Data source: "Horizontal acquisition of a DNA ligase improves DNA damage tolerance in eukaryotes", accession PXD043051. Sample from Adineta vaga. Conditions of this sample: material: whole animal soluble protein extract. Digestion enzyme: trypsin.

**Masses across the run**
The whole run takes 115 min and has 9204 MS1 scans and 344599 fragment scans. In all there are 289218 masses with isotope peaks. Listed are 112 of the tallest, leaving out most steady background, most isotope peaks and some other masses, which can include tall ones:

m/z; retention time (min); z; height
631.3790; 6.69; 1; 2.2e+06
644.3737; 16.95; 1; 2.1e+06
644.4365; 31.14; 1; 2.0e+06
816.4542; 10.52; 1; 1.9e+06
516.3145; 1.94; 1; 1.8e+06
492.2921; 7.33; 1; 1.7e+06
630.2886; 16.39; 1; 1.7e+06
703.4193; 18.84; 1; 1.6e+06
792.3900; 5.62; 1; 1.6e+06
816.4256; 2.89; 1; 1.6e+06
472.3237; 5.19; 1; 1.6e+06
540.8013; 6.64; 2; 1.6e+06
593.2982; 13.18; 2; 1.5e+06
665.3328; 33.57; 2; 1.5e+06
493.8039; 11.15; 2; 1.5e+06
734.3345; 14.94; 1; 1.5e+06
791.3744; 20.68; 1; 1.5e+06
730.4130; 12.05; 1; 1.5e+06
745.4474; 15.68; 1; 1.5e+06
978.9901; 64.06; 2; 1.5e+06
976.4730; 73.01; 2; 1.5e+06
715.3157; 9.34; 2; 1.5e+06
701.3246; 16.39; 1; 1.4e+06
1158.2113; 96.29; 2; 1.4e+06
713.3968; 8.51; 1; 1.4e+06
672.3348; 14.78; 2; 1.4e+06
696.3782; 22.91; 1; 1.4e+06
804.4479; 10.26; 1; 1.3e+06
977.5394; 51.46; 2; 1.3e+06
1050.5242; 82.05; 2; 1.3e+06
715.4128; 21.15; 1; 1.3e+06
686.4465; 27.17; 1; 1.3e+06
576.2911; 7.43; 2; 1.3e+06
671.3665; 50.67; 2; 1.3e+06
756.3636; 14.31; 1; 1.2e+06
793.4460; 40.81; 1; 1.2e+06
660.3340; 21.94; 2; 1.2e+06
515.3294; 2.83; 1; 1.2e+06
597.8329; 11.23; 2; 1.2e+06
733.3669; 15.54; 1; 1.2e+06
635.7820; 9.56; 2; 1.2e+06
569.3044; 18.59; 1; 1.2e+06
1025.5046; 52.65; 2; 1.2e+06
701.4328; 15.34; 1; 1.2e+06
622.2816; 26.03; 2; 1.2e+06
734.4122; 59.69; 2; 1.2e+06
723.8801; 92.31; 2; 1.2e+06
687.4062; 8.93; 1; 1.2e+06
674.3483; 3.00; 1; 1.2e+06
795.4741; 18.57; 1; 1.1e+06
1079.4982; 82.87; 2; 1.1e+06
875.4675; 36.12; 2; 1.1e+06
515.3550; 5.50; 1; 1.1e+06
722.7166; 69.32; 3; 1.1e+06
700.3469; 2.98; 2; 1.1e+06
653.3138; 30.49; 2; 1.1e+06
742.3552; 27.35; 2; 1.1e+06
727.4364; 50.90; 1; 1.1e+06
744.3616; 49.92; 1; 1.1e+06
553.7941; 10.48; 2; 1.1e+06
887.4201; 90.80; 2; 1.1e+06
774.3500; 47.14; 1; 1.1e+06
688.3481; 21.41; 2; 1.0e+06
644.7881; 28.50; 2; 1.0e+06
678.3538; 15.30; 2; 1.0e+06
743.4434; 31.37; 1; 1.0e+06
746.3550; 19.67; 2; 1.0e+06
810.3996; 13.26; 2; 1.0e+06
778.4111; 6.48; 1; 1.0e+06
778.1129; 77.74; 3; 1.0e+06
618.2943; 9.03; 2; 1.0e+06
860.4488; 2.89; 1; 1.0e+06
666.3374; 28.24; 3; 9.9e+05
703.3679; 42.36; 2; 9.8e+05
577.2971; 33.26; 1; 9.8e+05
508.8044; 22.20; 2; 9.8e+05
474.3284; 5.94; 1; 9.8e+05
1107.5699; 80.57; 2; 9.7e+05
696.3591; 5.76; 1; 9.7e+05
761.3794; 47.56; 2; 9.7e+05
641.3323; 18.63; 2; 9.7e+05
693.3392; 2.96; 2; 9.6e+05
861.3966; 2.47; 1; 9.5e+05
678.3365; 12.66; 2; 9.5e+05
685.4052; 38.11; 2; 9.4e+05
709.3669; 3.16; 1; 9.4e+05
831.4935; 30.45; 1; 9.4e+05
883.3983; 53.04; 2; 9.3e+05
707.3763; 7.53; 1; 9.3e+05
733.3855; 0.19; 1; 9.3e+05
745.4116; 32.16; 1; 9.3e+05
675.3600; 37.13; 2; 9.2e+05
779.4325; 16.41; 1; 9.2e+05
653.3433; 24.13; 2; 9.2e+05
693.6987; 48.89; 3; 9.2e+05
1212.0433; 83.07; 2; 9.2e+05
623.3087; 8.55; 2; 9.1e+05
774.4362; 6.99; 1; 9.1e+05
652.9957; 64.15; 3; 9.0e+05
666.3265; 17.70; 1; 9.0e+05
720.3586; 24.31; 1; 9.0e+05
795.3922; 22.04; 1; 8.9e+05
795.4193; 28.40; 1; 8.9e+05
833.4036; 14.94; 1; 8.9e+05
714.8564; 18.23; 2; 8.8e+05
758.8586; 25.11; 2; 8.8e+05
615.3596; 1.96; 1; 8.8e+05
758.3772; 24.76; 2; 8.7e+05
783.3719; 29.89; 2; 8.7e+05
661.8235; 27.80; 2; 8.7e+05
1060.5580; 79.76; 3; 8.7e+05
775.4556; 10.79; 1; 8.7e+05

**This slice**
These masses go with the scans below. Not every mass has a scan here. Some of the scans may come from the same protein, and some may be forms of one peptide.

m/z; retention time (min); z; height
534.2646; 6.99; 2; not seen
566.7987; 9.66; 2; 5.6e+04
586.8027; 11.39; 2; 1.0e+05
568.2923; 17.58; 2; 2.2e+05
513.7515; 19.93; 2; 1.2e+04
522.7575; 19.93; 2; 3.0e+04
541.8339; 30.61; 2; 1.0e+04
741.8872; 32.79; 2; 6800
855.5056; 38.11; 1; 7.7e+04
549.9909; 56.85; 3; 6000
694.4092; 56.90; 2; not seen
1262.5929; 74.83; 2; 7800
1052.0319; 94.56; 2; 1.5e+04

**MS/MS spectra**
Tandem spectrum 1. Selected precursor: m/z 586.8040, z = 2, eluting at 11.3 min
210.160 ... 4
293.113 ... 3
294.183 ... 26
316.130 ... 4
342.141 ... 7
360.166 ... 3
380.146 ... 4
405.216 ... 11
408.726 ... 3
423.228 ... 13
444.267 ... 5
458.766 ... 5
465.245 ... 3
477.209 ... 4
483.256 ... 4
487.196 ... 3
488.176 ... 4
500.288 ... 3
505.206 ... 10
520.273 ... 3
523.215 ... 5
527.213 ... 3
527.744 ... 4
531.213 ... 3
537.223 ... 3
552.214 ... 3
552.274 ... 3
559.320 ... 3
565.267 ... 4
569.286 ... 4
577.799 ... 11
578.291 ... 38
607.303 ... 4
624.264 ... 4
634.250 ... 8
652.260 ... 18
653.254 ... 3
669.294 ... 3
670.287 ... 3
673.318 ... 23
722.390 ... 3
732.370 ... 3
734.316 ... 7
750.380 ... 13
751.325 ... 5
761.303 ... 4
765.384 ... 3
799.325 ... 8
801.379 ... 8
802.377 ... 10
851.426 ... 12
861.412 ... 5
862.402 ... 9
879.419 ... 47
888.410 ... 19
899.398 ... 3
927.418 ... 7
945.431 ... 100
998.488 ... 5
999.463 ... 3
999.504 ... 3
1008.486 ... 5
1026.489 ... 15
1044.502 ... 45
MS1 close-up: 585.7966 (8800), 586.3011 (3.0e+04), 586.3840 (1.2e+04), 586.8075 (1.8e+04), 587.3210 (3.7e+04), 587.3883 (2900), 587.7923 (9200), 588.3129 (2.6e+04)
Interpretation: KVGSQSYEFK - 0.99
Fragment matches:
210.160 ... 4 "b2-H2O"
293.113 ... 3 "internal-YE"
294.183 ... 26 "y2"
316.130 ... 4 "none"
342.141 ... 7 "none"
360.166 ... 3 "none"
380.146 ... 4 "internal-SYE"
405.216 ... 11 "y3-H2O"
408.726 ... 3 "none"
423.228 ... 13 "y3"
444.267 ... 5 "none"
458.766 ... 5 "none"
465.245 ... 3 "none"
477.209 ... 4 "none"
483.256 ... 4 "b5-NH3"
487.196 ... 3 "none"
488.176 ... 4 "none"
500.288 ... 3 "b5"
505.206 ... 10 "none"
520.273 ... 3 "none"
523.215 ... 5 "none"
527.213 ... 3 "internal-SYEF"
527.744 ... 4 "none"
531.213 ... 3 "none"
537.223 ... 3 "none"
552.214 ... 3 "none"
552.274 ... 3 "none"
559.320 ... 3 "none"
565.267 ... 4 "none"
569.286 ... 4 "none"
577.799 ... 11 "prec-H2O^2+"
578.291 ... 38 "prec-NH3^2+"
607.303 ... 4 "none"
624.264 ... 4 "none"
634.250 ... 8 "none"
652.260 ... 18 "none"
653.254 ... 3 "none"
669.294 ... 3 "none"
670.287 ... 3 "none"
673.318 ... 23 "y5"
722.390 ... 3 "none"
732.370 ... 3 "b7-H2O"
734.316 ... 7 "none"
750.380 ... 13 "b7"
751.325 ... 5 "none"
761.303 ... 4 "none"
765.384 ... 3 "none"
799.325 ... 8 "none"
801.379 ... 8 "y6"
802.377 ... 10 "none"
851.426 ... 12 "a8"
861.412 ... 5 "b8-H2O"
862.402 ... 9 "b8-NH3"
879.419 ... 47 "b8"
888.410 ... 19 "y7"
899.398 ... 3 "none"
927.418 ... 7 "y8-H2O"
945.431 ... 100 "y8"
998.488 ... 5 "none"
999.463 ... 3 "none"
999.504 ... 3 "none"
1008.486 ... 5 "b9-H2O"
1026.489 ... 15 "b9"
1044.502 ... 45 "y9"

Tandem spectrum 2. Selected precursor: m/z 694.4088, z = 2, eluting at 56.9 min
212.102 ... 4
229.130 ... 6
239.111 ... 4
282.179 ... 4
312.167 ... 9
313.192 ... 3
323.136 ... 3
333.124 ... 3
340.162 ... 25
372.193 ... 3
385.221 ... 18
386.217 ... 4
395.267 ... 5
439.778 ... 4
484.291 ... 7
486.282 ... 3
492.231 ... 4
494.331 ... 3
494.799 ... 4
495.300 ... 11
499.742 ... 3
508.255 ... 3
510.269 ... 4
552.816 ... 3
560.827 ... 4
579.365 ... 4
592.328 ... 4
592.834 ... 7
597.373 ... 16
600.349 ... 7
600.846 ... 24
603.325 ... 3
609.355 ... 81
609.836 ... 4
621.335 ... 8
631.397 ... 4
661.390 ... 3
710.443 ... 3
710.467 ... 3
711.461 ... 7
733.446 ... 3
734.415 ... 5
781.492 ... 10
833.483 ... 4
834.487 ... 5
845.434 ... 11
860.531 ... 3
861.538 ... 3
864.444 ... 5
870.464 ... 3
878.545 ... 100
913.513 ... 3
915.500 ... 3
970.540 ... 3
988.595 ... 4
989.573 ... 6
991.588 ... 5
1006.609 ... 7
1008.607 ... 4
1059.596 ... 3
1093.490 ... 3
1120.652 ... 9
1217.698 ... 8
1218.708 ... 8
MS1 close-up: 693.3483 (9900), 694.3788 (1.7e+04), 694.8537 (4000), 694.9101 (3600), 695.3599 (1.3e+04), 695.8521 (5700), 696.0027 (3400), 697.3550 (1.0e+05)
Interpretation: AVPNQPAILVHTK - 0.99
Fragment matches:
212.102 ... 4 "internal-PN"
229.130 ... 6 "none"
239.111 ... 4 "none"
282.179 ... 4 "none"
312.167 ... 9 "none"
313.192 ... 3 "none"
323.136 ... 3 "none"
333.124 ... 3 "none"
340.162 ... 25 "internal-PNQ"
372.193 ... 3 "none"
385.221 ... 18 "y3"
386.217 ... 4 "none"
395.267 ... 5 "internal-PAIL"
439.778 ... 4 "y8^2+"
484.291 ... 7 "y4"
486.282 ... 3 "none"
492.231 ... 4 "none"
494.331 ... 3 "internal-PAILV"
494.799 ... 4 "y9-H2O^2+"
495.300 ... 11 "y9-NH3^2+"
499.742 ... 3 "none"
508.255 ... 3 "internal-PNQPA"
510.269 ... 4 "b5"
552.816 ... 3 "none"
560.827 ... 4 "y10^2+"
579.365 ... 4 "y5-H2O"
592.328 ... 4 "none"
592.834 ... 7 "none"
597.373 ... 16 "y5"
600.349 ... 7 "y11-H2O^2+"
600.846 ... 24 "y11-NH3^2+"
603.325 ... 3 "none"
609.355 ... 81 "y11^2+"
609.836 ... 4 "none"
621.335 ... 8 "internal-PNQPAI"
631.397 ... 4 "internal-PAILVH"
661.390 ... 3 "none"
710.443 ... 3 "none"
710.467 ... 3 "y6"
711.461 ... 7 "none"
733.446 ... 3 "none"
734.415 ... 5 "none"
781.492 ... 10 "y7"
833.483 ... 4 "none"
834.487 ... 5 "none"
845.434 ... 11 "none"
860.531 ... 3 "y8-H2O"
861.538 ... 3 "none"
864.444 ... 5 "none"
870.464 ... 3 "none"
878.545 ... 100 "y8"
913.513 ... 3 "none"
915.500 ... 3 "none"
970.540 ... 3 "none"
988.595 ... 4 "y9-H2O"
989.573 ... 6 "y9-NH3"
991.588 ... 5 "none"
1006.609 ... 7 "y9"
1008.607 ... 4 "none"
1059.596 ... 3 "none"
1093.490 ... 3 "none"
1120.652 ... 9 "y10"
1217.698 ... 8 "y11"
1218.708 ... 8 "y11 M+1"

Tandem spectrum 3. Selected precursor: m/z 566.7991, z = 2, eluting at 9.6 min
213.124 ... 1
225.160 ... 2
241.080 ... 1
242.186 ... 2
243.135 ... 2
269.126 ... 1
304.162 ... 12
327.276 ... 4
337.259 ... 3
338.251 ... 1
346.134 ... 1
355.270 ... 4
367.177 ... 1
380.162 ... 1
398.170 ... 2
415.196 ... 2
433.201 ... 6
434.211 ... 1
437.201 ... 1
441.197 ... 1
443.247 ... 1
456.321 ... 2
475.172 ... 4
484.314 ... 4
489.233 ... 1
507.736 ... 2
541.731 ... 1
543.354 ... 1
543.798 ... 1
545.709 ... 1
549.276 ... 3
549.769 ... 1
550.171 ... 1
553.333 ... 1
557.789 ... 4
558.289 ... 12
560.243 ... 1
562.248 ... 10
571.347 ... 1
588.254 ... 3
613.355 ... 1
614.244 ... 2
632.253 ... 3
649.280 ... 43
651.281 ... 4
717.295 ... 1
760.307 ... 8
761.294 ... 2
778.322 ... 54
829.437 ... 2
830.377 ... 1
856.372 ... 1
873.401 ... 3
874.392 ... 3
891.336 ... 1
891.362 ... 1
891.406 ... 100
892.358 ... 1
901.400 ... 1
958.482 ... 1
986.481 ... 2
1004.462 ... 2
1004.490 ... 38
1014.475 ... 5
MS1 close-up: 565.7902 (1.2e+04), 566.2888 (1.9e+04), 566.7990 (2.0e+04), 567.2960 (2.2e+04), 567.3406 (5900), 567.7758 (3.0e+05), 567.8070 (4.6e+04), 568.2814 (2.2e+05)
Interpretation: KLLESEEER - 0.99
Fragment matches:
213.124 ... 1 "none"
225.160 ... 2 "b2-NH3"
241.080 ... 1 "none"
242.186 ... 2 "b2"
243.135 ... 2 "internal-LE"
269.126 ... 1 "none"
304.162 ... 12 "y2"
327.276 ... 4 "a3"
337.259 ... 3 "b3-H2O"
338.251 ... 1 "none"
346.134 ... 1 "none"
355.270 ... 4 "b3"
367.177 ... 1 "none"
380.162 ... 1 "none"
398.170 ... 2 "none"
415.196 ... 2 "y3-H2O"
433.201 ... 6 "y3"
434.211 ... 1 "none"
437.201 ... 1 "y7-H2O^2+"
441.197 ... 1 "none"
443.247 ... 1 "internal-LLES"
456.321 ... 2 "a4"
475.172 ... 4 "none"
484.314 ... 4 "b4"
489.233 ... 1 "none"
507.736 ... 2 "none"
541.731 ... 1 "none"
543.354 ... 1 "a5"
543.798 ... 1 "none"
545.709 ... 1 "none"
549.276 ... 3 "none"
549.769 ... 1 "none"
550.171 ... 1 "none"
553.333 ... 1 "b5-H2O"
557.789 ... 4 "prec-H2O^2+"
558.289 ... 12 "prec-NH3^2+"
560.243 ... 1 "none"
562.248 ... 10 "y4"
571.347 ... 1 "b5"
588.254 ... 3 "none"
613.355 ... 1 "none"
614.244 ... 2 "none"
632.253 ... 3 "y5-NH3"
649.280 ... 43 "y5"
651.281 ... 4 "none"
717.295 ... 1 "none"
760.307 ... 8 "y6-H2O"
761.294 ... 2 "y6-NH3"
778.322 ... 54 "y6"
829.437 ... 2 "b7"
830.377 ... 1 "none"
856.372 ... 1 "none"
873.401 ... 3 "y7-H2O"
874.392 ... 3 "none"
891.336 ... 1 "none"
891.362 ... 1 "none"
891.406 ... 100 "y7"
892.358 ... 1 "none"
901.400 ... 1 "none"
958.482 ... 1 "b8"
986.481 ... 2 "y8-H2O"
1004.462 ... 2 "none"
1004.490 ... 38 "y8"
1014.475 ... 5 "none"

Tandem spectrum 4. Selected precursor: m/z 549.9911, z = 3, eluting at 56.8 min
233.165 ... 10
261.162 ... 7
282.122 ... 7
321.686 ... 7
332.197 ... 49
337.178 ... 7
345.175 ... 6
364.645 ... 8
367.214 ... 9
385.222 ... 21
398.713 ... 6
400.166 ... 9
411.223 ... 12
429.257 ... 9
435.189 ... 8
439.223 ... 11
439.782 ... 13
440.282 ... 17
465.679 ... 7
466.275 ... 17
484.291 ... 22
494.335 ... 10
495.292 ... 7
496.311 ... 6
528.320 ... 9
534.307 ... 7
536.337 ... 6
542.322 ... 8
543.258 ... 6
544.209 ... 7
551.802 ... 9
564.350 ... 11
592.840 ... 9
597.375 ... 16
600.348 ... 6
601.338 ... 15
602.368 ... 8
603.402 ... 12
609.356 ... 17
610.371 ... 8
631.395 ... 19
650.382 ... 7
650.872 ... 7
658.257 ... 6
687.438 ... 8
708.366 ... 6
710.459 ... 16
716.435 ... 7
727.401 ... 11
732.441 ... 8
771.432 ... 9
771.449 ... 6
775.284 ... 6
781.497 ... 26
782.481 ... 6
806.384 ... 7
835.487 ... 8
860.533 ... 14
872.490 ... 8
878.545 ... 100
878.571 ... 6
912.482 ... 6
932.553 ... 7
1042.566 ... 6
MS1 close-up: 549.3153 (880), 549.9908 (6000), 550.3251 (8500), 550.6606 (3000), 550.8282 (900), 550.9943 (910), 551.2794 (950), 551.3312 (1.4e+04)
Against scan 2, the neutral mass is about 260.15 Da heavier. Shared peaks include that scan's y3, y4, y5, y6, y7, y8, y8^2+ and y11^2+.
Interpretation: IFAVPNQPAILVHTK - 0.99
Fragment matches:
233.165 ... 10 "a2"
261.162 ... 7 "b2"
282.122 ... 7 "none"
321.686 ... 7 "none"
332.197 ... 49 "b3"
337.178 ... 7 "none"
345.175 ... 6 "none"
364.645 ... 8 "none"
367.214 ... 9 "y3-H2O"
385.222 ... 21 "y3"
398.713 ... 6 "none"
400.166 ... 9 "none"
411.223 ... 12 "none"
429.257 ... 9 "none"
435.189 ... 8 "none"
439.223 ... 11 "none"
439.782 ... 13 "y8^2+"
440.282 ... 17 "none"
465.679 ... 7 "none"
466.275 ... 17 "y4-H2O"
484.291 ... 22 "y4"
494.335 ... 10 "internal-PAILV"
495.292 ... 7 "y9-NH3^2+"
496.311 ... 6 "none"
528.320 ... 9 "b5"
534.307 ... 7 "none"
536.337 ... 6 "none"
542.322 ... 8 "none"
543.258 ... 6 "none"
544.209 ... 7 "none"
551.802 ... 9 "none"
564.350 ... 11 "none"
592.840 ... 9 "none"
597.375 ... 16 "y5"
600.348 ... 6 "y11-H2O^2+"
601.338 ... 15 "none"
602.368 ... 8 "none"
603.402 ... 12 "none"
609.356 ... 17 "y11^2+"
610.371 ... 8 "none"
631.395 ... 19 "internal-PAILVH"
650.382 ... 7 "y12-NH3^2+"
650.872 ... 7 "none"
658.257 ... 6 "none"
687.438 ... 8 "none"
708.366 ... 6 "none"
710.459 ... 16 "y6"
716.435 ... 7 "none"
727.401 ... 11 "none"
732.441 ... 8 "none"
771.432 ... 9 "none"
771.449 ... 6 "none"
775.284 ... 6 "none"
781.497 ... 26 "y7"
782.481 ... 6 "none"
806.384 ... 7 "none"
835.487 ... 8 "none"
860.533 ... 14 "y8-H2O"
872.490 ... 8 "none"
878.545 ... 100 "y8"
878.571 ... 6 "none"
912.482 ... 6 "none"
932.553 ... 7 "none"
1042.566 ... 6 "none"

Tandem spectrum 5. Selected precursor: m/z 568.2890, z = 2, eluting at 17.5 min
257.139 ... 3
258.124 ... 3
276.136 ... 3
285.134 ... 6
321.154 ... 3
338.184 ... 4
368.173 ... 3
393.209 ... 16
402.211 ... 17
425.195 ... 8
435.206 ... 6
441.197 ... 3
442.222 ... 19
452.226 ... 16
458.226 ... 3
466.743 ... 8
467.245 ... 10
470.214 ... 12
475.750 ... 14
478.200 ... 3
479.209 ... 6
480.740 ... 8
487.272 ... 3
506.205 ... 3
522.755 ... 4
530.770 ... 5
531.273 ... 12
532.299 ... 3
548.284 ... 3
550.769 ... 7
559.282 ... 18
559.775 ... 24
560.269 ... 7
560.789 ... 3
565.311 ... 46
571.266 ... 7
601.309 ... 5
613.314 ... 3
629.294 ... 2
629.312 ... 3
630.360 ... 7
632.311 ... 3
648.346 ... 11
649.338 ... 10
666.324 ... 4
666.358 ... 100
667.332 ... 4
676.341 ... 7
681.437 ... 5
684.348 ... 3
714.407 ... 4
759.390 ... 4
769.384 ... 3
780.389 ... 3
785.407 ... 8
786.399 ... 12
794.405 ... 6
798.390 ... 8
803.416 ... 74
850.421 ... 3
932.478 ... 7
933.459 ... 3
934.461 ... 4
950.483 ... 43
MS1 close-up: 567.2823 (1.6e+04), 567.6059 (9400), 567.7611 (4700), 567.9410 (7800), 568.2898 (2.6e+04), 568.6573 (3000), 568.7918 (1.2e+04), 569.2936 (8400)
Interpretation: GQFHTLNYR - 0.75
Fragment matches:
257.139 ... 3 "internal-FH-CO"
258.124 ... 3 "none"
276.136 ... 3 "internal-QF"
285.134 ... 6 "internal-FH"
321.154 ... 3 "y2-NH3"
338.184 ... 4 "y2"
368.173 ... 3 "none"
393.209 ... 16 "y6-H2O^2+"
402.211 ... 17 "y6^2+"
425.195 ... 8 "none"
435.206 ... 6 "y3-NH3"
441.197 ... 3 "none"
442.222 ... 19 "a4"
452.226 ... 16 "y3"
458.226 ... 3 "none"
466.743 ... 8 "y7-H2O^2+"
467.245 ... 10 "none"
470.214 ... 12 "b4"
475.750 ... 14 "y7^2+"
478.200 ... 3 "none"
479.209 ... 6 "none"
480.740 ... 8 "none"
487.272 ... 3 "none"
506.205 ... 3 "none"
522.755 ... 4 "none"
530.770 ... 5 "y8-H2O^2+"
531.273 ... 12 "none"
532.299 ... 3 "none"
548.284 ... 3 "y4-NH3"
550.769 ... 7 "none"
559.282 ... 18 "prec-H2O^2+"
559.775 ... 24 "prec-NH3^2+"
560.269 ... 7 "none"
560.789 ... 3 "none"
565.311 ... 46 "y4"
571.266 ... 7 "b5"
601.309 ... 5 "none"
613.314 ... 3 "none"
629.294 ... 2 "none"
629.312 ... 3 "none"
630.360 ... 7 "none"
632.311 ... 3 "none"
648.346 ... 11 "y5-H2O"
649.338 ... 10 "y5-NH3"
666.324 ... 4 "none"
666.358 ... 100 "y5"
667.332 ... 4 "none"
676.341 ... 7 "none"
681.437 ... 5 "none"
684.348 ... 3 "b6"
714.407 ... 4 "none"
759.390 ... 4 "none"
769.384 ... 3 "none"
780.389 ... 3 "b7-H2O"
785.407 ... 8 "y6-H2O"
786.399 ... 12 "y6-NH3"
794.405 ... 6 "none"
798.390 ... 8 "b7"
803.416 ... 74 "y6"
850.421 ... 3 "none"
932.478 ... 7 "y7-H2O"
933.459 ... 3 "y7-NH3"
934.461 ... 4 "none"
950.483 ... 43 "y7"

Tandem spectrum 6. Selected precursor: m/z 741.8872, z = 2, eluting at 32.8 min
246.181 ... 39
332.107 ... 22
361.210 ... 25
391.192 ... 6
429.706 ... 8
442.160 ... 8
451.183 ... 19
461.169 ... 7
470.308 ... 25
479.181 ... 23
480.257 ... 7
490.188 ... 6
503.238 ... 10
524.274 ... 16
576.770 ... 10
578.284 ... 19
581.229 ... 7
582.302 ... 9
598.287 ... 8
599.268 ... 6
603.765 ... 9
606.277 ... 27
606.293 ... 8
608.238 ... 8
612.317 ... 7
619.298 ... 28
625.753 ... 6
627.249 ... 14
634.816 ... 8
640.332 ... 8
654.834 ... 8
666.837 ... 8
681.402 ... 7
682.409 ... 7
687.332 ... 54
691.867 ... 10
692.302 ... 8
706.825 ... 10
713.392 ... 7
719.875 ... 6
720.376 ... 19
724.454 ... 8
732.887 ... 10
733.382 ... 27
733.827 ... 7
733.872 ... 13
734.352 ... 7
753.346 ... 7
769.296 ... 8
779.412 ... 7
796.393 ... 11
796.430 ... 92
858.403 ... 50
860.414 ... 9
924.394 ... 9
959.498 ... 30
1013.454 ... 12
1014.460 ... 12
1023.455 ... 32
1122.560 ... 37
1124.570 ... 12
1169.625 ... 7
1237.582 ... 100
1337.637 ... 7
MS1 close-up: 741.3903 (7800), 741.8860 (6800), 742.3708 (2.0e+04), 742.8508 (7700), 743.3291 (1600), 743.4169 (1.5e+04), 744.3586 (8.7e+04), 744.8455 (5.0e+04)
Interpretation: TIVRPNDYYDVK - 0.99
Fragment matches:
246.181 ... 39 "y2"
332.107 ... 22 "none"
361.210 ... 25 "y3"
391.192 ... 6 "none"
429.706 ... 8 "none"
442.160 ... 8 "internal-DYY"
451.183 ... 19 "none"
461.169 ... 7 "none"
470.308 ... 25 "b4"
479.181 ... 23 "none"
480.257 ... 7 "b8^2+"
490.188 ... 6 "none"
503.238 ... 10 "none"
524.274 ... 16 "y4"
576.770 ... 10 "y9-NH3^2+"
578.284 ... 19 "none"
581.229 ... 7 "none"
582.302 ... 9 "none"
598.287 ... 8 "none"
599.268 ... 6 "none"
603.765 ... 9 "none"
606.277 ... 27 "none"
606.293 ... 8 "none"
608.238 ... 8 "none"
612.317 ... 7 "none"
619.298 ... 28 "b10^2+"
625.753 ... 6 "none"
627.249 ... 14 "none"
634.816 ... 8 "y10^2+"
640.332 ... 8 "none"
654.834 ... 8 "none"
666.837 ... 8 "none"
681.402 ... 7 "b6"
682.409 ... 7 "none"
687.332 ... 54 "y5"
691.867 ... 10 "none"
692.302 ... 8 "none"
706.825 ... 10 "none"
713.392 ... 7 "none"
719.875 ... 6 "none"
720.376 ... 19 "none"
724.454 ... 8 "none"
732.887 ... 10 "prec-H2O^2+"
733.382 ... 27 "prec-NH3^2+"
733.827 ... 7 "none"
733.872 ... 13 "none"
734.352 ... 7 "none"
753.346 ... 7 "none"
769.296 ... 8 "none"
779.412 ... 7 "b7-NH3"
796.393 ... 11 "none"
796.430 ... 92 "b7"
858.403 ... 50 "none"
860.414 ... 9 "none"
924.394 ... 9 "none"
959.498 ... 30 "b8"
1013.454 ... 12 "y8"
1014.460 ... 12 "y8 M+1"
1023.455 ... 32 "none"
1122.560 ... 37 "b9"
1124.570 ... 12 "none"
1169.625 ... 7 "none"
1237.582 ... 100 "b10"
1337.637 ... 7 "none"

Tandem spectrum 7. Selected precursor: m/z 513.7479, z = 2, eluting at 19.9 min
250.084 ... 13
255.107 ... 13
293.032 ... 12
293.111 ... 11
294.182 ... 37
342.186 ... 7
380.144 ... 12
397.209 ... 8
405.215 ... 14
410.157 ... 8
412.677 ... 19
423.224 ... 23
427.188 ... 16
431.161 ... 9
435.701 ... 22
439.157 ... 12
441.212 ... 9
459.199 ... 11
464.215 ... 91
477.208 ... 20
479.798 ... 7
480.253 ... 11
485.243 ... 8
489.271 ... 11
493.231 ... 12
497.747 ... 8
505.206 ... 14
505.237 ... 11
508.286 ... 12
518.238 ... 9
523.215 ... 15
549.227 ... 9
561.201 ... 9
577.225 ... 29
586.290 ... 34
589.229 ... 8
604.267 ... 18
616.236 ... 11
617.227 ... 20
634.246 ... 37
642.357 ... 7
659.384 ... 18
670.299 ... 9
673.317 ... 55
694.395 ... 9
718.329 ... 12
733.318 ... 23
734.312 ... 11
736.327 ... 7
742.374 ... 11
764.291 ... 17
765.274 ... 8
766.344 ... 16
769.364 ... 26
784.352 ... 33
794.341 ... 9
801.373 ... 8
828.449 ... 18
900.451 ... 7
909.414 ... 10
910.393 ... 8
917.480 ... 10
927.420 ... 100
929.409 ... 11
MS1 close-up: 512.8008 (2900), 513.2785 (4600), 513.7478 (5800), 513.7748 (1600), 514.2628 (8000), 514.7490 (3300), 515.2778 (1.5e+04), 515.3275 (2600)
Compared with scan 1, this peptide measures about 146.11 Da lighter. Recurring here: scan 1's y2, y3, y5 and y6. Shifted by that mass: scan 1's b7 to 604.267 (b6 here), b8 to 733.318 (b7 here).
Interpretation: VGS[Dehydrated]QSYEFK - 0.90
Fragment matches:
250.084 ... 13 "none"
255.107 ... 13 "internal-GS[Dehydrated]Q"
293.032 ... 12 "none"
293.111 ... 11 "none"
294.182 ... 37 "y2"
342.186 ... 7 "none"
380.144 ... 12 "internal-SYE"
397.209 ... 8 "none"
405.215 ... 14 "y3-H2O"
410.157 ... 8 "none"
412.677 ... 19 "none"
423.224 ... 23 "y3"
427.188 ... 16 "y7-NH3^2+"
431.161 ... 9 "none"
435.701 ... 22 "y7^2+"
439.157 ... 12 "none"
441.212 ... 9 "b5"
459.199 ... 11 "none"
464.215 ... 91 "y8^2+"
477.208 ... 20 "none"
479.798 ... 7 "none"
480.253 ... 11 "none"
485.243 ... 8 "none"
489.271 ... 11 "none"
493.231 ... 12 "none"
497.747 ... 8 "none"
505.206 ... 14 "none"
505.237 ... 11 "prec-NH3^2+"
508.286 ... 12 "none"
518.238 ... 9 "none"
523.215 ... 15 "none"
549.227 ... 9 "none"
561.201 ... 9 "none"
577.225 ... 29 "none"
586.290 ... 34 "y4"
589.229 ... 8 "none"
604.267 ... 18 "b6"
616.236 ... 11 "none"
617.227 ... 20 "none"
634.246 ... 37 "none"
642.357 ... 7 "none"
659.384 ... 18 "none"
670.299 ... 9 "none"
673.317 ... 55 "y5"
694.395 ... 9 "none"
718.329 ... 12 "none"
733.318 ... 23 "b7"
734.312 ... 11 "none"
736.327 ... 7 "none"
742.374 ... 11 "none"
764.291 ... 17 "none"
765.274 ... 8 "none"
766.344 ... 16 "none"
769.364 ... 26 "none"
784.352 ... 33 "y6-NH3"
794.341 ... 9 "none"
801.373 ... 8 "y6"
828.449 ... 18 "none"
900.451 ... 7 "none"
909.414 ... 10 "y8-H2O"
910.393 ... 8 "y8-NH3"
917.480 ... 10 "none"
927.420 ... 100 "y8"
929.409 ... 11 "none"

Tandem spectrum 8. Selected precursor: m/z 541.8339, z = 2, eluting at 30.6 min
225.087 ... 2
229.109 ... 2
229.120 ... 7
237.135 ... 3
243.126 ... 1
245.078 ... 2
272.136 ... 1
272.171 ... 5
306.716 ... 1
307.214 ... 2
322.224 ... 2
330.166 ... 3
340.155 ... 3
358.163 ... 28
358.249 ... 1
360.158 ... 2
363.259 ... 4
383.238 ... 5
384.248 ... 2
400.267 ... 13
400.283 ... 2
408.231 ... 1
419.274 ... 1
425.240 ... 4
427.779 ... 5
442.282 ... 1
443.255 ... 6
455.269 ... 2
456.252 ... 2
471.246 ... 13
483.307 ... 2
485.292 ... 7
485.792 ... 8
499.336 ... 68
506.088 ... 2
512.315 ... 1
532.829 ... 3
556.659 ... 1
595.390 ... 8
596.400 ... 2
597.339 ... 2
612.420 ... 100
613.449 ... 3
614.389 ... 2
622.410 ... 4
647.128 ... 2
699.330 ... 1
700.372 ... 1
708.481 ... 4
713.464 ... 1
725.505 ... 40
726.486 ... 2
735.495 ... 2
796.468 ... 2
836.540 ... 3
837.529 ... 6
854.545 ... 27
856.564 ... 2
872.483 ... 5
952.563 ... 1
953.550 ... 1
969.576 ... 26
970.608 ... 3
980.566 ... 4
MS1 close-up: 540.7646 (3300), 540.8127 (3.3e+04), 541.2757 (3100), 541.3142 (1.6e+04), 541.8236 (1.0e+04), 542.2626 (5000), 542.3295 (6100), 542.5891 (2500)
Interpretation: LDEIIVKPR - 0.99
Fragment matches:
225.087 ... 2 "none"
229.109 ... 2 "none"
229.120 ... 7 "b2"
237.135 ... 3 "none"
243.126 ... 1 "none"
245.078 ... 2 "internal-DE"
272.136 ... 1 "none"
272.171 ... 5 "y2"
306.716 ... 1 "y5^2+"
307.214 ... 2 "none"
322.224 ... 2 "none"
330.166 ... 3 "a3"
340.155 ... 3 "b3-H2O"
358.163 ... 28 "b3"
358.249 ... 1 "none"
360.158 ... 2 "none"
363.259 ... 4 "y6^2+"
383.238 ... 5 "y3-NH3"
384.248 ... 2 "none"
400.267 ... 13 "y3"
400.283 ... 2 "none"
408.231 ... 1 "none"
419.274 ... 1 "none"
425.240 ... 4 "none"
427.779 ... 5 "y7^2+"
442.282 ... 1 "none"
443.255 ... 6 "a4"
455.269 ... 2 "none"
456.252 ... 2 "none"
471.246 ... 13 "b4"
483.307 ... 2 "none"
485.292 ... 7 "y8^2+"
485.792 ... 8 "y8^2+ M+1"
499.336 ... 68 "y4"
506.088 ... 2 "none"
512.315 ... 1 "none"
532.829 ... 3 "prec-H2O^2+"
556.659 ... 1 "none"
595.390 ... 8 "y5-NH3"
596.400 ... 2 "none"
597.339 ... 2 "none"
612.420 ... 100 "y5"
613.449 ... 3 "none"
614.389 ... 2 "none"
622.410 ... 4 "none"
647.128 ... 2 "none"
699.330 ... 1 "none"
700.372 ... 1 "none"
708.481 ... 4 "y6-NH3"
713.464 ... 1 "none"
725.505 ... 40 "y6"
726.486 ... 2 "none"
735.495 ... 2 "none"
796.468 ... 2 "none"
836.540 ... 3 "y7-H2O"
837.529 ... 6 "y7-NH3"
854.545 ... 27 "y7"
856.564 ... 2 "none"
872.483 ... 5 "none"
952.563 ... 1 "y8-NH3"
953.550 ... 1 "none"
969.576 ... 26 "y8"
970.608 ... 3 "none"
980.566 ... 4 "none"

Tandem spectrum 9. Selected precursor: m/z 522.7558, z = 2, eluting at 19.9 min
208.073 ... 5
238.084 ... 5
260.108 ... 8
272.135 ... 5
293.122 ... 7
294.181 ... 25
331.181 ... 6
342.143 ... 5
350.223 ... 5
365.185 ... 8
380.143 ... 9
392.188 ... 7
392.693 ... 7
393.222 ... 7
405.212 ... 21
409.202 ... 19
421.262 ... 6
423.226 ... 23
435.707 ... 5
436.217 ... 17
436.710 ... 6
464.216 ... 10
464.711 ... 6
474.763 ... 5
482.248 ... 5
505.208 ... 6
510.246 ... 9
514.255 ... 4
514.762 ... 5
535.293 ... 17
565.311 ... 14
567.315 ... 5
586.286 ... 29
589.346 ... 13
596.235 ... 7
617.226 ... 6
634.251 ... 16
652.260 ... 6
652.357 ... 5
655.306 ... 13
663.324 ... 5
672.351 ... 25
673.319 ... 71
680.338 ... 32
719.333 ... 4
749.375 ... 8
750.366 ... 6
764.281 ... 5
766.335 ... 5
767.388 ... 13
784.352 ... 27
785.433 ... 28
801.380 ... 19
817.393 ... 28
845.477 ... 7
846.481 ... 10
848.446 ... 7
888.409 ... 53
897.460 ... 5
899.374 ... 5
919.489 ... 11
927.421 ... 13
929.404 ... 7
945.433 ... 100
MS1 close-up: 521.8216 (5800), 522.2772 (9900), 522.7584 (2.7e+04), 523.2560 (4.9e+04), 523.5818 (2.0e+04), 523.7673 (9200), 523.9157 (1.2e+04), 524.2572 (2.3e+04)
Compared with scan 7, this peptide measures about 18.02 Da heavier. Shared peaks include that scan's y2, y3, y4, y5 and y6. Moved by the same mass: scan 7's y8 to 945.433.
Interpretation: VGSQSYEFK - 0.99
Fragment matches:
208.073 ... 5 "none"
238.084 ... 5 "none"
260.108 ... 8 "none"
272.135 ... 5 "none"
293.122 ... 7 "none"
294.181 ... 25 "y2"
331.181 ... 6 "none"
342.143 ... 5 "none"
350.223 ... 5 "none"
365.185 ... 8 "none"
380.143 ... 9 "internal-SYE"
392.188 ... 7 "y6-H2O^2+"
392.693 ... 7 "none"
393.222 ... 7 "none"
405.212 ... 21 "y3-H2O"
409.202 ... 19 "none"
421.262 ... 6 "none"
423.226 ... 23 "y3"
435.707 ... 5 "y7-H2O^2+"
436.217 ... 17 "none"
436.710 ... 6 "none"
464.216 ... 10 "y8-H2O^2+"
464.711 ... 6 "y8-NH3^2+"
474.763 ... 5 "none"
482.248 ... 5 "none"
505.208 ... 6 "none"
510.246 ... 9 "none"
514.255 ... 4 "none"
514.762 ... 5 "none"
535.293 ... 17 "none"
565.311 ... 14 "none"
567.315 ... 5 "none"
586.286 ... 29 "y4"
589.346 ... 13 "none"
596.235 ... 7 "none"
617.226 ... 6 "none"
634.251 ... 16 "none"
652.260 ... 6 "none"
652.357 ... 5 "none"
655.306 ... 13 "y5-H2O"
663.324 ... 5 "none"
672.351 ... 25 "none"
673.319 ... 71 "y5"
680.338 ... 32 "none"
719.333 ... 4 "none"
749.375 ... 8 "none"
750.366 ... 6 "none"
764.281 ... 5 "none"
766.335 ... 5 "none"
767.388 ... 13 "none"
784.352 ... 27 "y6-NH3"
785.433 ... 28 "none"
801.380 ... 19 "y6"
817.393 ... 28 "none"
845.477 ... 7 "none"
846.481 ... 10 "none"
848.446 ... 7 "none"
888.409 ... 53 "y7"
897.460 ... 5 "none"
899.374 ... 5 "none"
919.489 ... 11 "none"
927.421 ... 13 "y8-H2O"
929.404 ... 7 "none"
945.433 ... 100 "y8"

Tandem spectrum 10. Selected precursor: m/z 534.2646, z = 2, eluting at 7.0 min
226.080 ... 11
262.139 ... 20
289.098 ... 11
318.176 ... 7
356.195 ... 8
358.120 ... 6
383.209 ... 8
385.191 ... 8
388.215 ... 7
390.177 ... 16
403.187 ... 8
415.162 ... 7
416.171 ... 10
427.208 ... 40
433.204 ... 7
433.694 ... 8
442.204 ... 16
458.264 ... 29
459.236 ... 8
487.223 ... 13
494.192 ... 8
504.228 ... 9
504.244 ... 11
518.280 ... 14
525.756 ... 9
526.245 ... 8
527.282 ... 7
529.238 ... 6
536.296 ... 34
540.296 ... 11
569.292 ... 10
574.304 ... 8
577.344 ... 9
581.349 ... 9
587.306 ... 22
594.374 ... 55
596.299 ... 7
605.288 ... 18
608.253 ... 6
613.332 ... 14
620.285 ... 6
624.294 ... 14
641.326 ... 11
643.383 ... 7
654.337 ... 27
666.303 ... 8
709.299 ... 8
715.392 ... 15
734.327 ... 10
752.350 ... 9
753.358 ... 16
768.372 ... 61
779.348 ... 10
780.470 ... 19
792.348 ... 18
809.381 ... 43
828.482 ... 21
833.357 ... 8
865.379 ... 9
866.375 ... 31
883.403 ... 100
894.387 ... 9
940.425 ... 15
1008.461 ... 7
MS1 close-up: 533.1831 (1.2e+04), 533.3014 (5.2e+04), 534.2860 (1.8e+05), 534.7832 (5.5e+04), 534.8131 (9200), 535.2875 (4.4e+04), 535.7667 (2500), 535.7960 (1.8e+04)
Interpretation: not identified

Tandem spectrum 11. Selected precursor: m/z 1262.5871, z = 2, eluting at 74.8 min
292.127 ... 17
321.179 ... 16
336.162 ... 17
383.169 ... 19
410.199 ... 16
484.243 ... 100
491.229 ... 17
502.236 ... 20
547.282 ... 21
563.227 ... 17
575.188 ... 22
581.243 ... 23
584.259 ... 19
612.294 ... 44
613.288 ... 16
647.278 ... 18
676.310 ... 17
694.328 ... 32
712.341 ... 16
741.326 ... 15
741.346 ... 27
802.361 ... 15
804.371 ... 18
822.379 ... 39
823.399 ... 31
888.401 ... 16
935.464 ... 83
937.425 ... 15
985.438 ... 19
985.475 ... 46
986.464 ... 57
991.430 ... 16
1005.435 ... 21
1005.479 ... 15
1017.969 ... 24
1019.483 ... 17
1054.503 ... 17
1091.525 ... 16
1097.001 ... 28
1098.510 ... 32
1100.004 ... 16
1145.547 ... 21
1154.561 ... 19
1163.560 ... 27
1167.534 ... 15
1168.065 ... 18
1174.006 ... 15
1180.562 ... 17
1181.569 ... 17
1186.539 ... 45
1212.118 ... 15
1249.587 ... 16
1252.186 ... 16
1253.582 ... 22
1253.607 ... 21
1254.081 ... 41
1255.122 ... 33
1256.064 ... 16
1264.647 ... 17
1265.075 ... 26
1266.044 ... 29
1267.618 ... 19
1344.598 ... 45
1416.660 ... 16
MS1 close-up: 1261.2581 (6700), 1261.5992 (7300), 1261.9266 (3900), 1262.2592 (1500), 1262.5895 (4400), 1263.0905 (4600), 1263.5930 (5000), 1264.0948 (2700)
Interpretation: SMISAGFQLSSASANSPFEQYSSK - 0.99
Fragment matches:
292.127 ... 17 "internal-QY"
321.179 ... 16 "y3"
336.162 ... 17 "none"
383.169 ... 19 "none"
410.199 ... 16 "none"
484.243 ... 100 "y4"
491.229 ... 17 "none"
502.236 ... 20 "none"
547.282 ... 21 "none"
563.227 ... 17 "none"
575.188 ... 22 "none"
581.243 ... 23 "none"
584.259 ... 19 "none"
612.294 ... 44 "y5"
613.288 ... 16 "none"
647.278 ... 18 "none"
676.310 ... 17 "b7-H2O"
694.328 ... 32 "b7"
712.341 ... 16 "none"
741.326 ... 15 "none"
741.346 ... 27 "y6"
802.361 ... 15 "none"
804.371 ... 18 "b8-H2O"
822.379 ... 39 "b8"
823.399 ... 31 "none"
888.401 ... 16 "y7"
935.464 ... 83 "b9"
937.425 ... 15 "none"
985.438 ... 19 "none"
985.475 ... 46 "y8"
986.464 ... 57 "none"
991.430 ... 16 "none"
1005.435 ... 21 "none"
1005.479 ... 15 "b10-NH3"
1017.969 ... 24 "y19^2+"
1019.483 ... 17 "none"
1054.503 ... 17 "y9-H2O"
1091.525 ... 16 "b11-H2O"
1097.001 ... 28 "y21^2+"
1098.510 ... 32 "none"
1100.004 ... 16 "none"
1145.547 ... 21 "none"
1154.561 ... 19 "none"
1163.560 ... 27 "b12-NH3"
1167.534 ... 15 "none"
1168.065 ... 18 "none"
1174.006 ... 15 "none"
1180.562 ... 17 "b12"
1181.569 ... 17 "b12 M+1"
1186.539 ... 45 "y10"
1212.118 ... 15 "none"
1249.587 ... 16 "b13-H2O"
1252.186 ... 16 "none"
1253.582 ... 22 "prec-H2O^2+"
1253.607 ... 21 "none"
1254.081 ... 41 "prec-NH3^2+"
1255.122 ... 33 "none"
1256.064 ... 16 "none"
1264.647 ... 17 "none"
1265.075 ... 26 "none"
1266.044 ... 29 "none"
1267.618 ... 19 "b13"
1344.598 ... 45 "y12"
1416.660 ... 16 "none"

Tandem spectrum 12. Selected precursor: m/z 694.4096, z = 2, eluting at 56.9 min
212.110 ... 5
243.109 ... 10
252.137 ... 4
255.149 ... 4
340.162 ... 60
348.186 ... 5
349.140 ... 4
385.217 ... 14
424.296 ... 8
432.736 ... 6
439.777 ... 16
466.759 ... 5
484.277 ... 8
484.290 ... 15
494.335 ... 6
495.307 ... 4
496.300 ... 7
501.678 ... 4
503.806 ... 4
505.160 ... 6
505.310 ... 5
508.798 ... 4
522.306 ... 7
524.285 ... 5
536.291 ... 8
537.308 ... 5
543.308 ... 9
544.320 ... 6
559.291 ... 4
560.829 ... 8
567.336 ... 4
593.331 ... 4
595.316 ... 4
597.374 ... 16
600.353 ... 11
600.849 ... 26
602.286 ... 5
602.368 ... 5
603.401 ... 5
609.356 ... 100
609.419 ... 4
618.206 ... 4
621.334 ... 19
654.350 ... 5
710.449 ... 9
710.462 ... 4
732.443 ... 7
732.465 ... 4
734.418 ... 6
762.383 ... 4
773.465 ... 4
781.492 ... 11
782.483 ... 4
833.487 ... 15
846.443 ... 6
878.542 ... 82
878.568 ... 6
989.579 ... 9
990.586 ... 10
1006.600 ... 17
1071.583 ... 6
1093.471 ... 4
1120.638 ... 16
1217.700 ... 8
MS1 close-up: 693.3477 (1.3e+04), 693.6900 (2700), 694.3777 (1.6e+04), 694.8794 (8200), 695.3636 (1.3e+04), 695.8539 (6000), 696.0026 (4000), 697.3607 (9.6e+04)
The same precursor as scan 2 and at about the same time. Shared peaks include scan 2's y7, y8, y8^2+, y9, y10, y10^2+, y11 and y11^2+.
Interpretation: AVPNQPAILVHTK - 0.99
Fragment matches:
212.110 ... 5 "none"
243.109 ... 10 "internal-NQ"
252.137 ... 4 "none"
255.149 ... 4 "none"
340.162 ... 60 "internal-PNQ"
348.186 ... 5 "none"
349.140 ... 4 "none"
385.217 ... 14 "y3"
424.296 ... 8 "none"
432.736 ... 6 "none"
439.777 ... 16 "y8^2+"
466.759 ... 5 "none"
484.277 ... 8 "none"
484.290 ... 15 "y4"
494.335 ... 6 "internal-PAILV"
495.307 ... 4 "none"
496.300 ... 7 "none"
501.678 ... 4 "none"
503.806 ... 4 "y9^2+"
505.160 ... 6 "none"
505.310 ... 5 "none"
508.798 ... 4 "none"
522.306 ... 7 "none"
524.285 ... 5 "none"
536.291 ... 8 "none"
537.308 ... 5 "none"
543.308 ... 9 "none"
544.320 ... 6 "none"
559.291 ... 4 "none"
560.829 ... 8 "y10^2+"
567.336 ... 4 "none"
593.331 ... 4 "none"
595.316 ... 4 "none"
597.374 ... 16 "y5"
600.353 ... 11 "y11-H2O^2+"
600.849 ... 26 "y11-NH3^2+"
602.286 ... 5 "none"
602.368 ... 5 "none"
603.401 ... 5 "none"
609.356 ... 100 "y11^2+"
609.419 ... 4 "none"
618.206 ... 4 "none"
621.334 ... 19 "internal-PNQPAI"
654.350 ... 5 "none"
710.449 ... 9 "none"
710.462 ... 4 "y6"
732.443 ... 7 "none"
732.465 ... 4 "none"
734.418 ... 6 "none"
762.383 ... 4 "none"
773.465 ... 4 "none"
781.492 ... 11 "y7"
782.483 ... 4 "none"
833.487 ... 15 "none"
846.443 ... 6 "none"
878.542 ... 82 "y8"
878.568 ... 6 "none"
989.579 ... 9 "y9-NH3"
990.586 ... 10 "y9-NH3 M+1"
1006.600 ... 17 "y9"
1071.583 ... 6 "none"
1093.471 ... 4 "none"
1120.638 ... 16 "y10"
1217.700 ... 8 "y11"

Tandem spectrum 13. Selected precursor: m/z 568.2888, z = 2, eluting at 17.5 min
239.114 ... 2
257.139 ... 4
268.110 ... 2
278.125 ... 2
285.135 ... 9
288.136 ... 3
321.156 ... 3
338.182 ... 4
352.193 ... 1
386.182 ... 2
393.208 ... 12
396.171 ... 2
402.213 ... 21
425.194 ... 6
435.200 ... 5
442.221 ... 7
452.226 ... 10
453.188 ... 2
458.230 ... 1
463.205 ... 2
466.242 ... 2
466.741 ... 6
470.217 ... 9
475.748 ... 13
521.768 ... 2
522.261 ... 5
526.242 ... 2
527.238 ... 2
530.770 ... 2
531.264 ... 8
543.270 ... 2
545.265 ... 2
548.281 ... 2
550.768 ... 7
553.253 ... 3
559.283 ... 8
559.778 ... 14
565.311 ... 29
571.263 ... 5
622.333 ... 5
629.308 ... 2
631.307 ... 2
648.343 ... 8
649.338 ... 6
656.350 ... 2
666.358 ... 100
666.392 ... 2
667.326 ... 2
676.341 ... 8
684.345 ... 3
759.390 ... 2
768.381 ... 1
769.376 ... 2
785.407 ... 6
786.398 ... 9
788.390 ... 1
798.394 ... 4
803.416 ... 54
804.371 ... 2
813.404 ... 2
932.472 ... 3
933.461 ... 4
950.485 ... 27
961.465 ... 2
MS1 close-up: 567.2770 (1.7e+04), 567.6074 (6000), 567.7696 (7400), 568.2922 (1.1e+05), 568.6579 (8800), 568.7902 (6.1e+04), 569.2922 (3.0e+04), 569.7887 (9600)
Interpretation: GQFHTLNYR - 0.75
Fragment matches:
239.114 ... 2 "internal-HT"
257.139 ... 4 "internal-FH-CO"
268.110 ... 2 "none"
278.125 ... 2 "none"
285.135 ... 9 "internal-FH"
288.136 ... 3 "none"
321.156 ... 3 "y2-NH3"
338.182 ... 4 "y2"
352.193 ... 1 "none"
386.182 ... 2 "internal-FHT"
393.208 ... 12 "y6-H2O^2+"
396.171 ... 2 "none"
402.213 ... 21 "y6^2+"
425.194 ... 6 "none"
435.200 ... 5 "y3-NH3"
442.221 ... 7 "a4"
452.226 ... 10 "y3"
453.188 ... 2 "b4-NH3"
458.230 ... 1 "none"
463.205 ... 2 "none"
466.242 ... 2 "internal-HTLN"
466.741 ... 6 "y7-H2O^2+"
470.217 ... 9 "b4"
475.748 ... 13 "y7^2+"
521.768 ... 2 "none"
522.261 ... 5 "none"
526.242 ... 2 "none"
527.238 ... 2 "none"
530.770 ... 2 "y8-H2O^2+"
531.264 ... 8 "y8-NH3^2+"
543.270 ... 2 "a5"
545.265 ... 2 "none"
548.281 ... 2 "y4-NH3"
550.768 ... 7 "none"
553.253 ... 3 "b5-H2O"
559.283 ... 8 "prec-H2O^2+"
559.778 ... 14 "prec-NH3^2+"
565.311 ... 29 "y4"
571.263 ... 5 "b5"
622.333 ... 5 "none"
629.308 ... 2 "none"
631.307 ... 2 "none"
648.343 ... 8 "y5-H2O"
649.338 ... 6 "y5-NH3"
656.350 ... 2 "a6"
666.358 ... 100 "y5"
666.392 ... 2 "none"
667.326 ... 2 "b6-NH3"
676.341 ... 8 "none"
684.345 ... 3 "b6"
759.390 ... 2 "none"
768.381 ... 1 "none"
769.376 ... 2 "none"
785.407 ... 6 "y6-H2O"
786.398 ... 9 "y6-NH3"
788.390 ... 1 "none"
798.394 ... 4 "b7"
803.416 ... 54 "y6"
804.371 ... 2 "none"
813.404 ... 2 "none"
932.472 ... 3 "y7-H2O"
933.461 ... 4 "y7-NH3"
950.485 ... 27 "y7"
961.465 ... 2 "b8"

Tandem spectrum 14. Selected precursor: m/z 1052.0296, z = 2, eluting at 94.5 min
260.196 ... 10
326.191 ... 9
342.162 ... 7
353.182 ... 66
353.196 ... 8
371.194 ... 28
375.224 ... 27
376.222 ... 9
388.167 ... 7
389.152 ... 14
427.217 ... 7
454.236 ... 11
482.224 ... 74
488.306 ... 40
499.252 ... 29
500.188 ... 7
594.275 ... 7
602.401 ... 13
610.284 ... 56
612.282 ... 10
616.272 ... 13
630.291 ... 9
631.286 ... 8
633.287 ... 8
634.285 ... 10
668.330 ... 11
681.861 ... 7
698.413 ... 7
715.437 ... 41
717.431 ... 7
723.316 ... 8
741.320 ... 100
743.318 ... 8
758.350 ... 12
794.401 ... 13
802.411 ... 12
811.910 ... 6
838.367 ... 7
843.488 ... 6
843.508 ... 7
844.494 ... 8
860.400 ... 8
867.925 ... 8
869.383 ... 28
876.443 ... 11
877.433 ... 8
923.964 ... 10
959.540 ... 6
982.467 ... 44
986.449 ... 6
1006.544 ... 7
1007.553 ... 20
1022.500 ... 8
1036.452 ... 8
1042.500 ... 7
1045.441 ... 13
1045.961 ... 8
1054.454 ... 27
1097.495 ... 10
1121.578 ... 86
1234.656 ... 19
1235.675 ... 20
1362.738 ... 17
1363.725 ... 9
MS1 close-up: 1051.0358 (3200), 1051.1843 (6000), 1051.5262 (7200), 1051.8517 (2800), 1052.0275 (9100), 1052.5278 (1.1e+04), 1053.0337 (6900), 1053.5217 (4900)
Interpretation: [Gln->pyro-Glu]-QQIEQMQIDYQNLLDIK - 0.99
Fragment matches:
260.196 ... 10 "y2"
326.191 ... 9 "none"
342.162 ... 7 "none"
353.182 ... 66 "b3"
353.196 ... 8 "none"
371.194 ... 28 "internal-QIE"
375.224 ... 27 "y3"
376.222 ... 9 "none"
388.167 ... 7 "internal-QMQ"
389.152 ... 14 "none"
427.217 ... 7 "none"
454.236 ... 11 "none"
482.224 ... 74 "b4"
488.306 ... 40 "y4"
499.252 ... 29 "internal-QIEQ"
500.188 ... 7 "none"
594.275 ... 7 "none"
602.401 ... 13 "none"
610.284 ... 56 "b5"
612.282 ... 10 "none"
616.272 ... 13 "none"
630.291 ... 9 "none"
631.286 ... 8 "none"
633.287 ... 8 "none"
634.285 ... 10 "none"
668.330 ... 11 "none"
681.861 ... 7 "y11^2+"
698.413 ... 7 "y6-NH3"
715.437 ... 41 "y6"
717.431 ... 7 "none"
723.316 ... 8 "b6-H2O"
741.320 ... 100 "b6"
743.318 ... 8 "none"
758.350 ... 12 "none"
794.401 ... 13 "none"
802.411 ... 12 "y13-H2O^2+"
811.910 ... 6 "none"
838.367 ... 7 "none"
843.488 ... 6 "y7"
843.508 ... 7 "none"
844.494 ... 8 "none"
860.400 ... 8 "none"
867.925 ... 8 "none"
869.383 ... 28 "b7"
876.443 ... 11 "none"
877.433 ... 8 "none"
923.964 ... 10 "y15-NH3^2+"
959.540 ... 6 "none"
982.467 ... 44 "b8"
986.449 ... 6 "none"
1006.544 ... 7 "y8"
1007.553 ... 20 "none"
1022.500 ... 8 "none"
1036.452 ... 8 "none"
1042.500 ... 7 "none"
1045.441 ... 13 "none"
1045.961 ... 8 "none"
1054.454 ... 27 "none"
1097.495 ... 10 "b9"
1121.578 ... 86 "y9"
1234.656 ... 19 "y10"
1235.675 ... 20 "none"
1362.738 ... 17 "y11"
1363.725 ... 9 "none"

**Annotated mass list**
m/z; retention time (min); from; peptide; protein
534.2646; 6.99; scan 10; unlabelled; -
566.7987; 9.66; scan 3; KLLESEEER; Lamin (A0A814T7N2)
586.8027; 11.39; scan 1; KVGSQSYEFK; Lamin (A0A814T7N2)
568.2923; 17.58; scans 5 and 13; GQFHTLNYR (uncertain); -
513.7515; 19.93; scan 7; VGS[Dehydrated]QSYEFK; Lamin (A0A814T7N2)
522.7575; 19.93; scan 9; VGSQSYEFK; Lamin (A0A814T7N2)
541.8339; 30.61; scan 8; LDEIIVKPR; Nucleoporin Nup133/Nup155-like N-terminal domain-containing protein (A0A813R3C1)
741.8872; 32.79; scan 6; TIVRPNDYYDVK; Nucleoporin Nup133/Nup155-like N-terminal domain-containing protein (A0A813R3C1)
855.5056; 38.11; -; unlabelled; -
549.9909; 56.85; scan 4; IFAVPNQPAILVHTK; Nucleoporin Nup133/Nup155-like N-terminal domain-containing protein (A0A813R3C1)
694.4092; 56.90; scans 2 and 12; AVPNQPAILVHTK; Nucleoporin Nup133/Nup155-like N-terminal domain-containing protein (A0A813R3C1)
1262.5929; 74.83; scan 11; SMISAGFQLSSASANSPFEQYSSK; Nucleoporin Nup133/Nup155-like N-terminal domain-containing protein (A0A813R3C1)
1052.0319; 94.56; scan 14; [Gln->pyro-Glu]-QQIEQMQIDYQNLLDIK; Lamin (A0A814T7N2)

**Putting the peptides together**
- Scans 1, 3, 7, 9 and 14: 4 peptides of Lamin (XAT740_LOCUS21274, A0A814T7N2, Adineta ricciae). These scans cover residues 348-364, 376-384 and 478-487 of its 553 residues.
- Scans 2, 4, 6, 8, 11 and 12: 5 peptides of Nucleoporin Nup133/Nup155-like N-terminal domain-containing protein (EDS130_LOCUS3596, A0A813R3C1, Adineta ricciae). These scans cover residues 19-42, 141-152, 347-355 and 358-372 of its 1034 residues.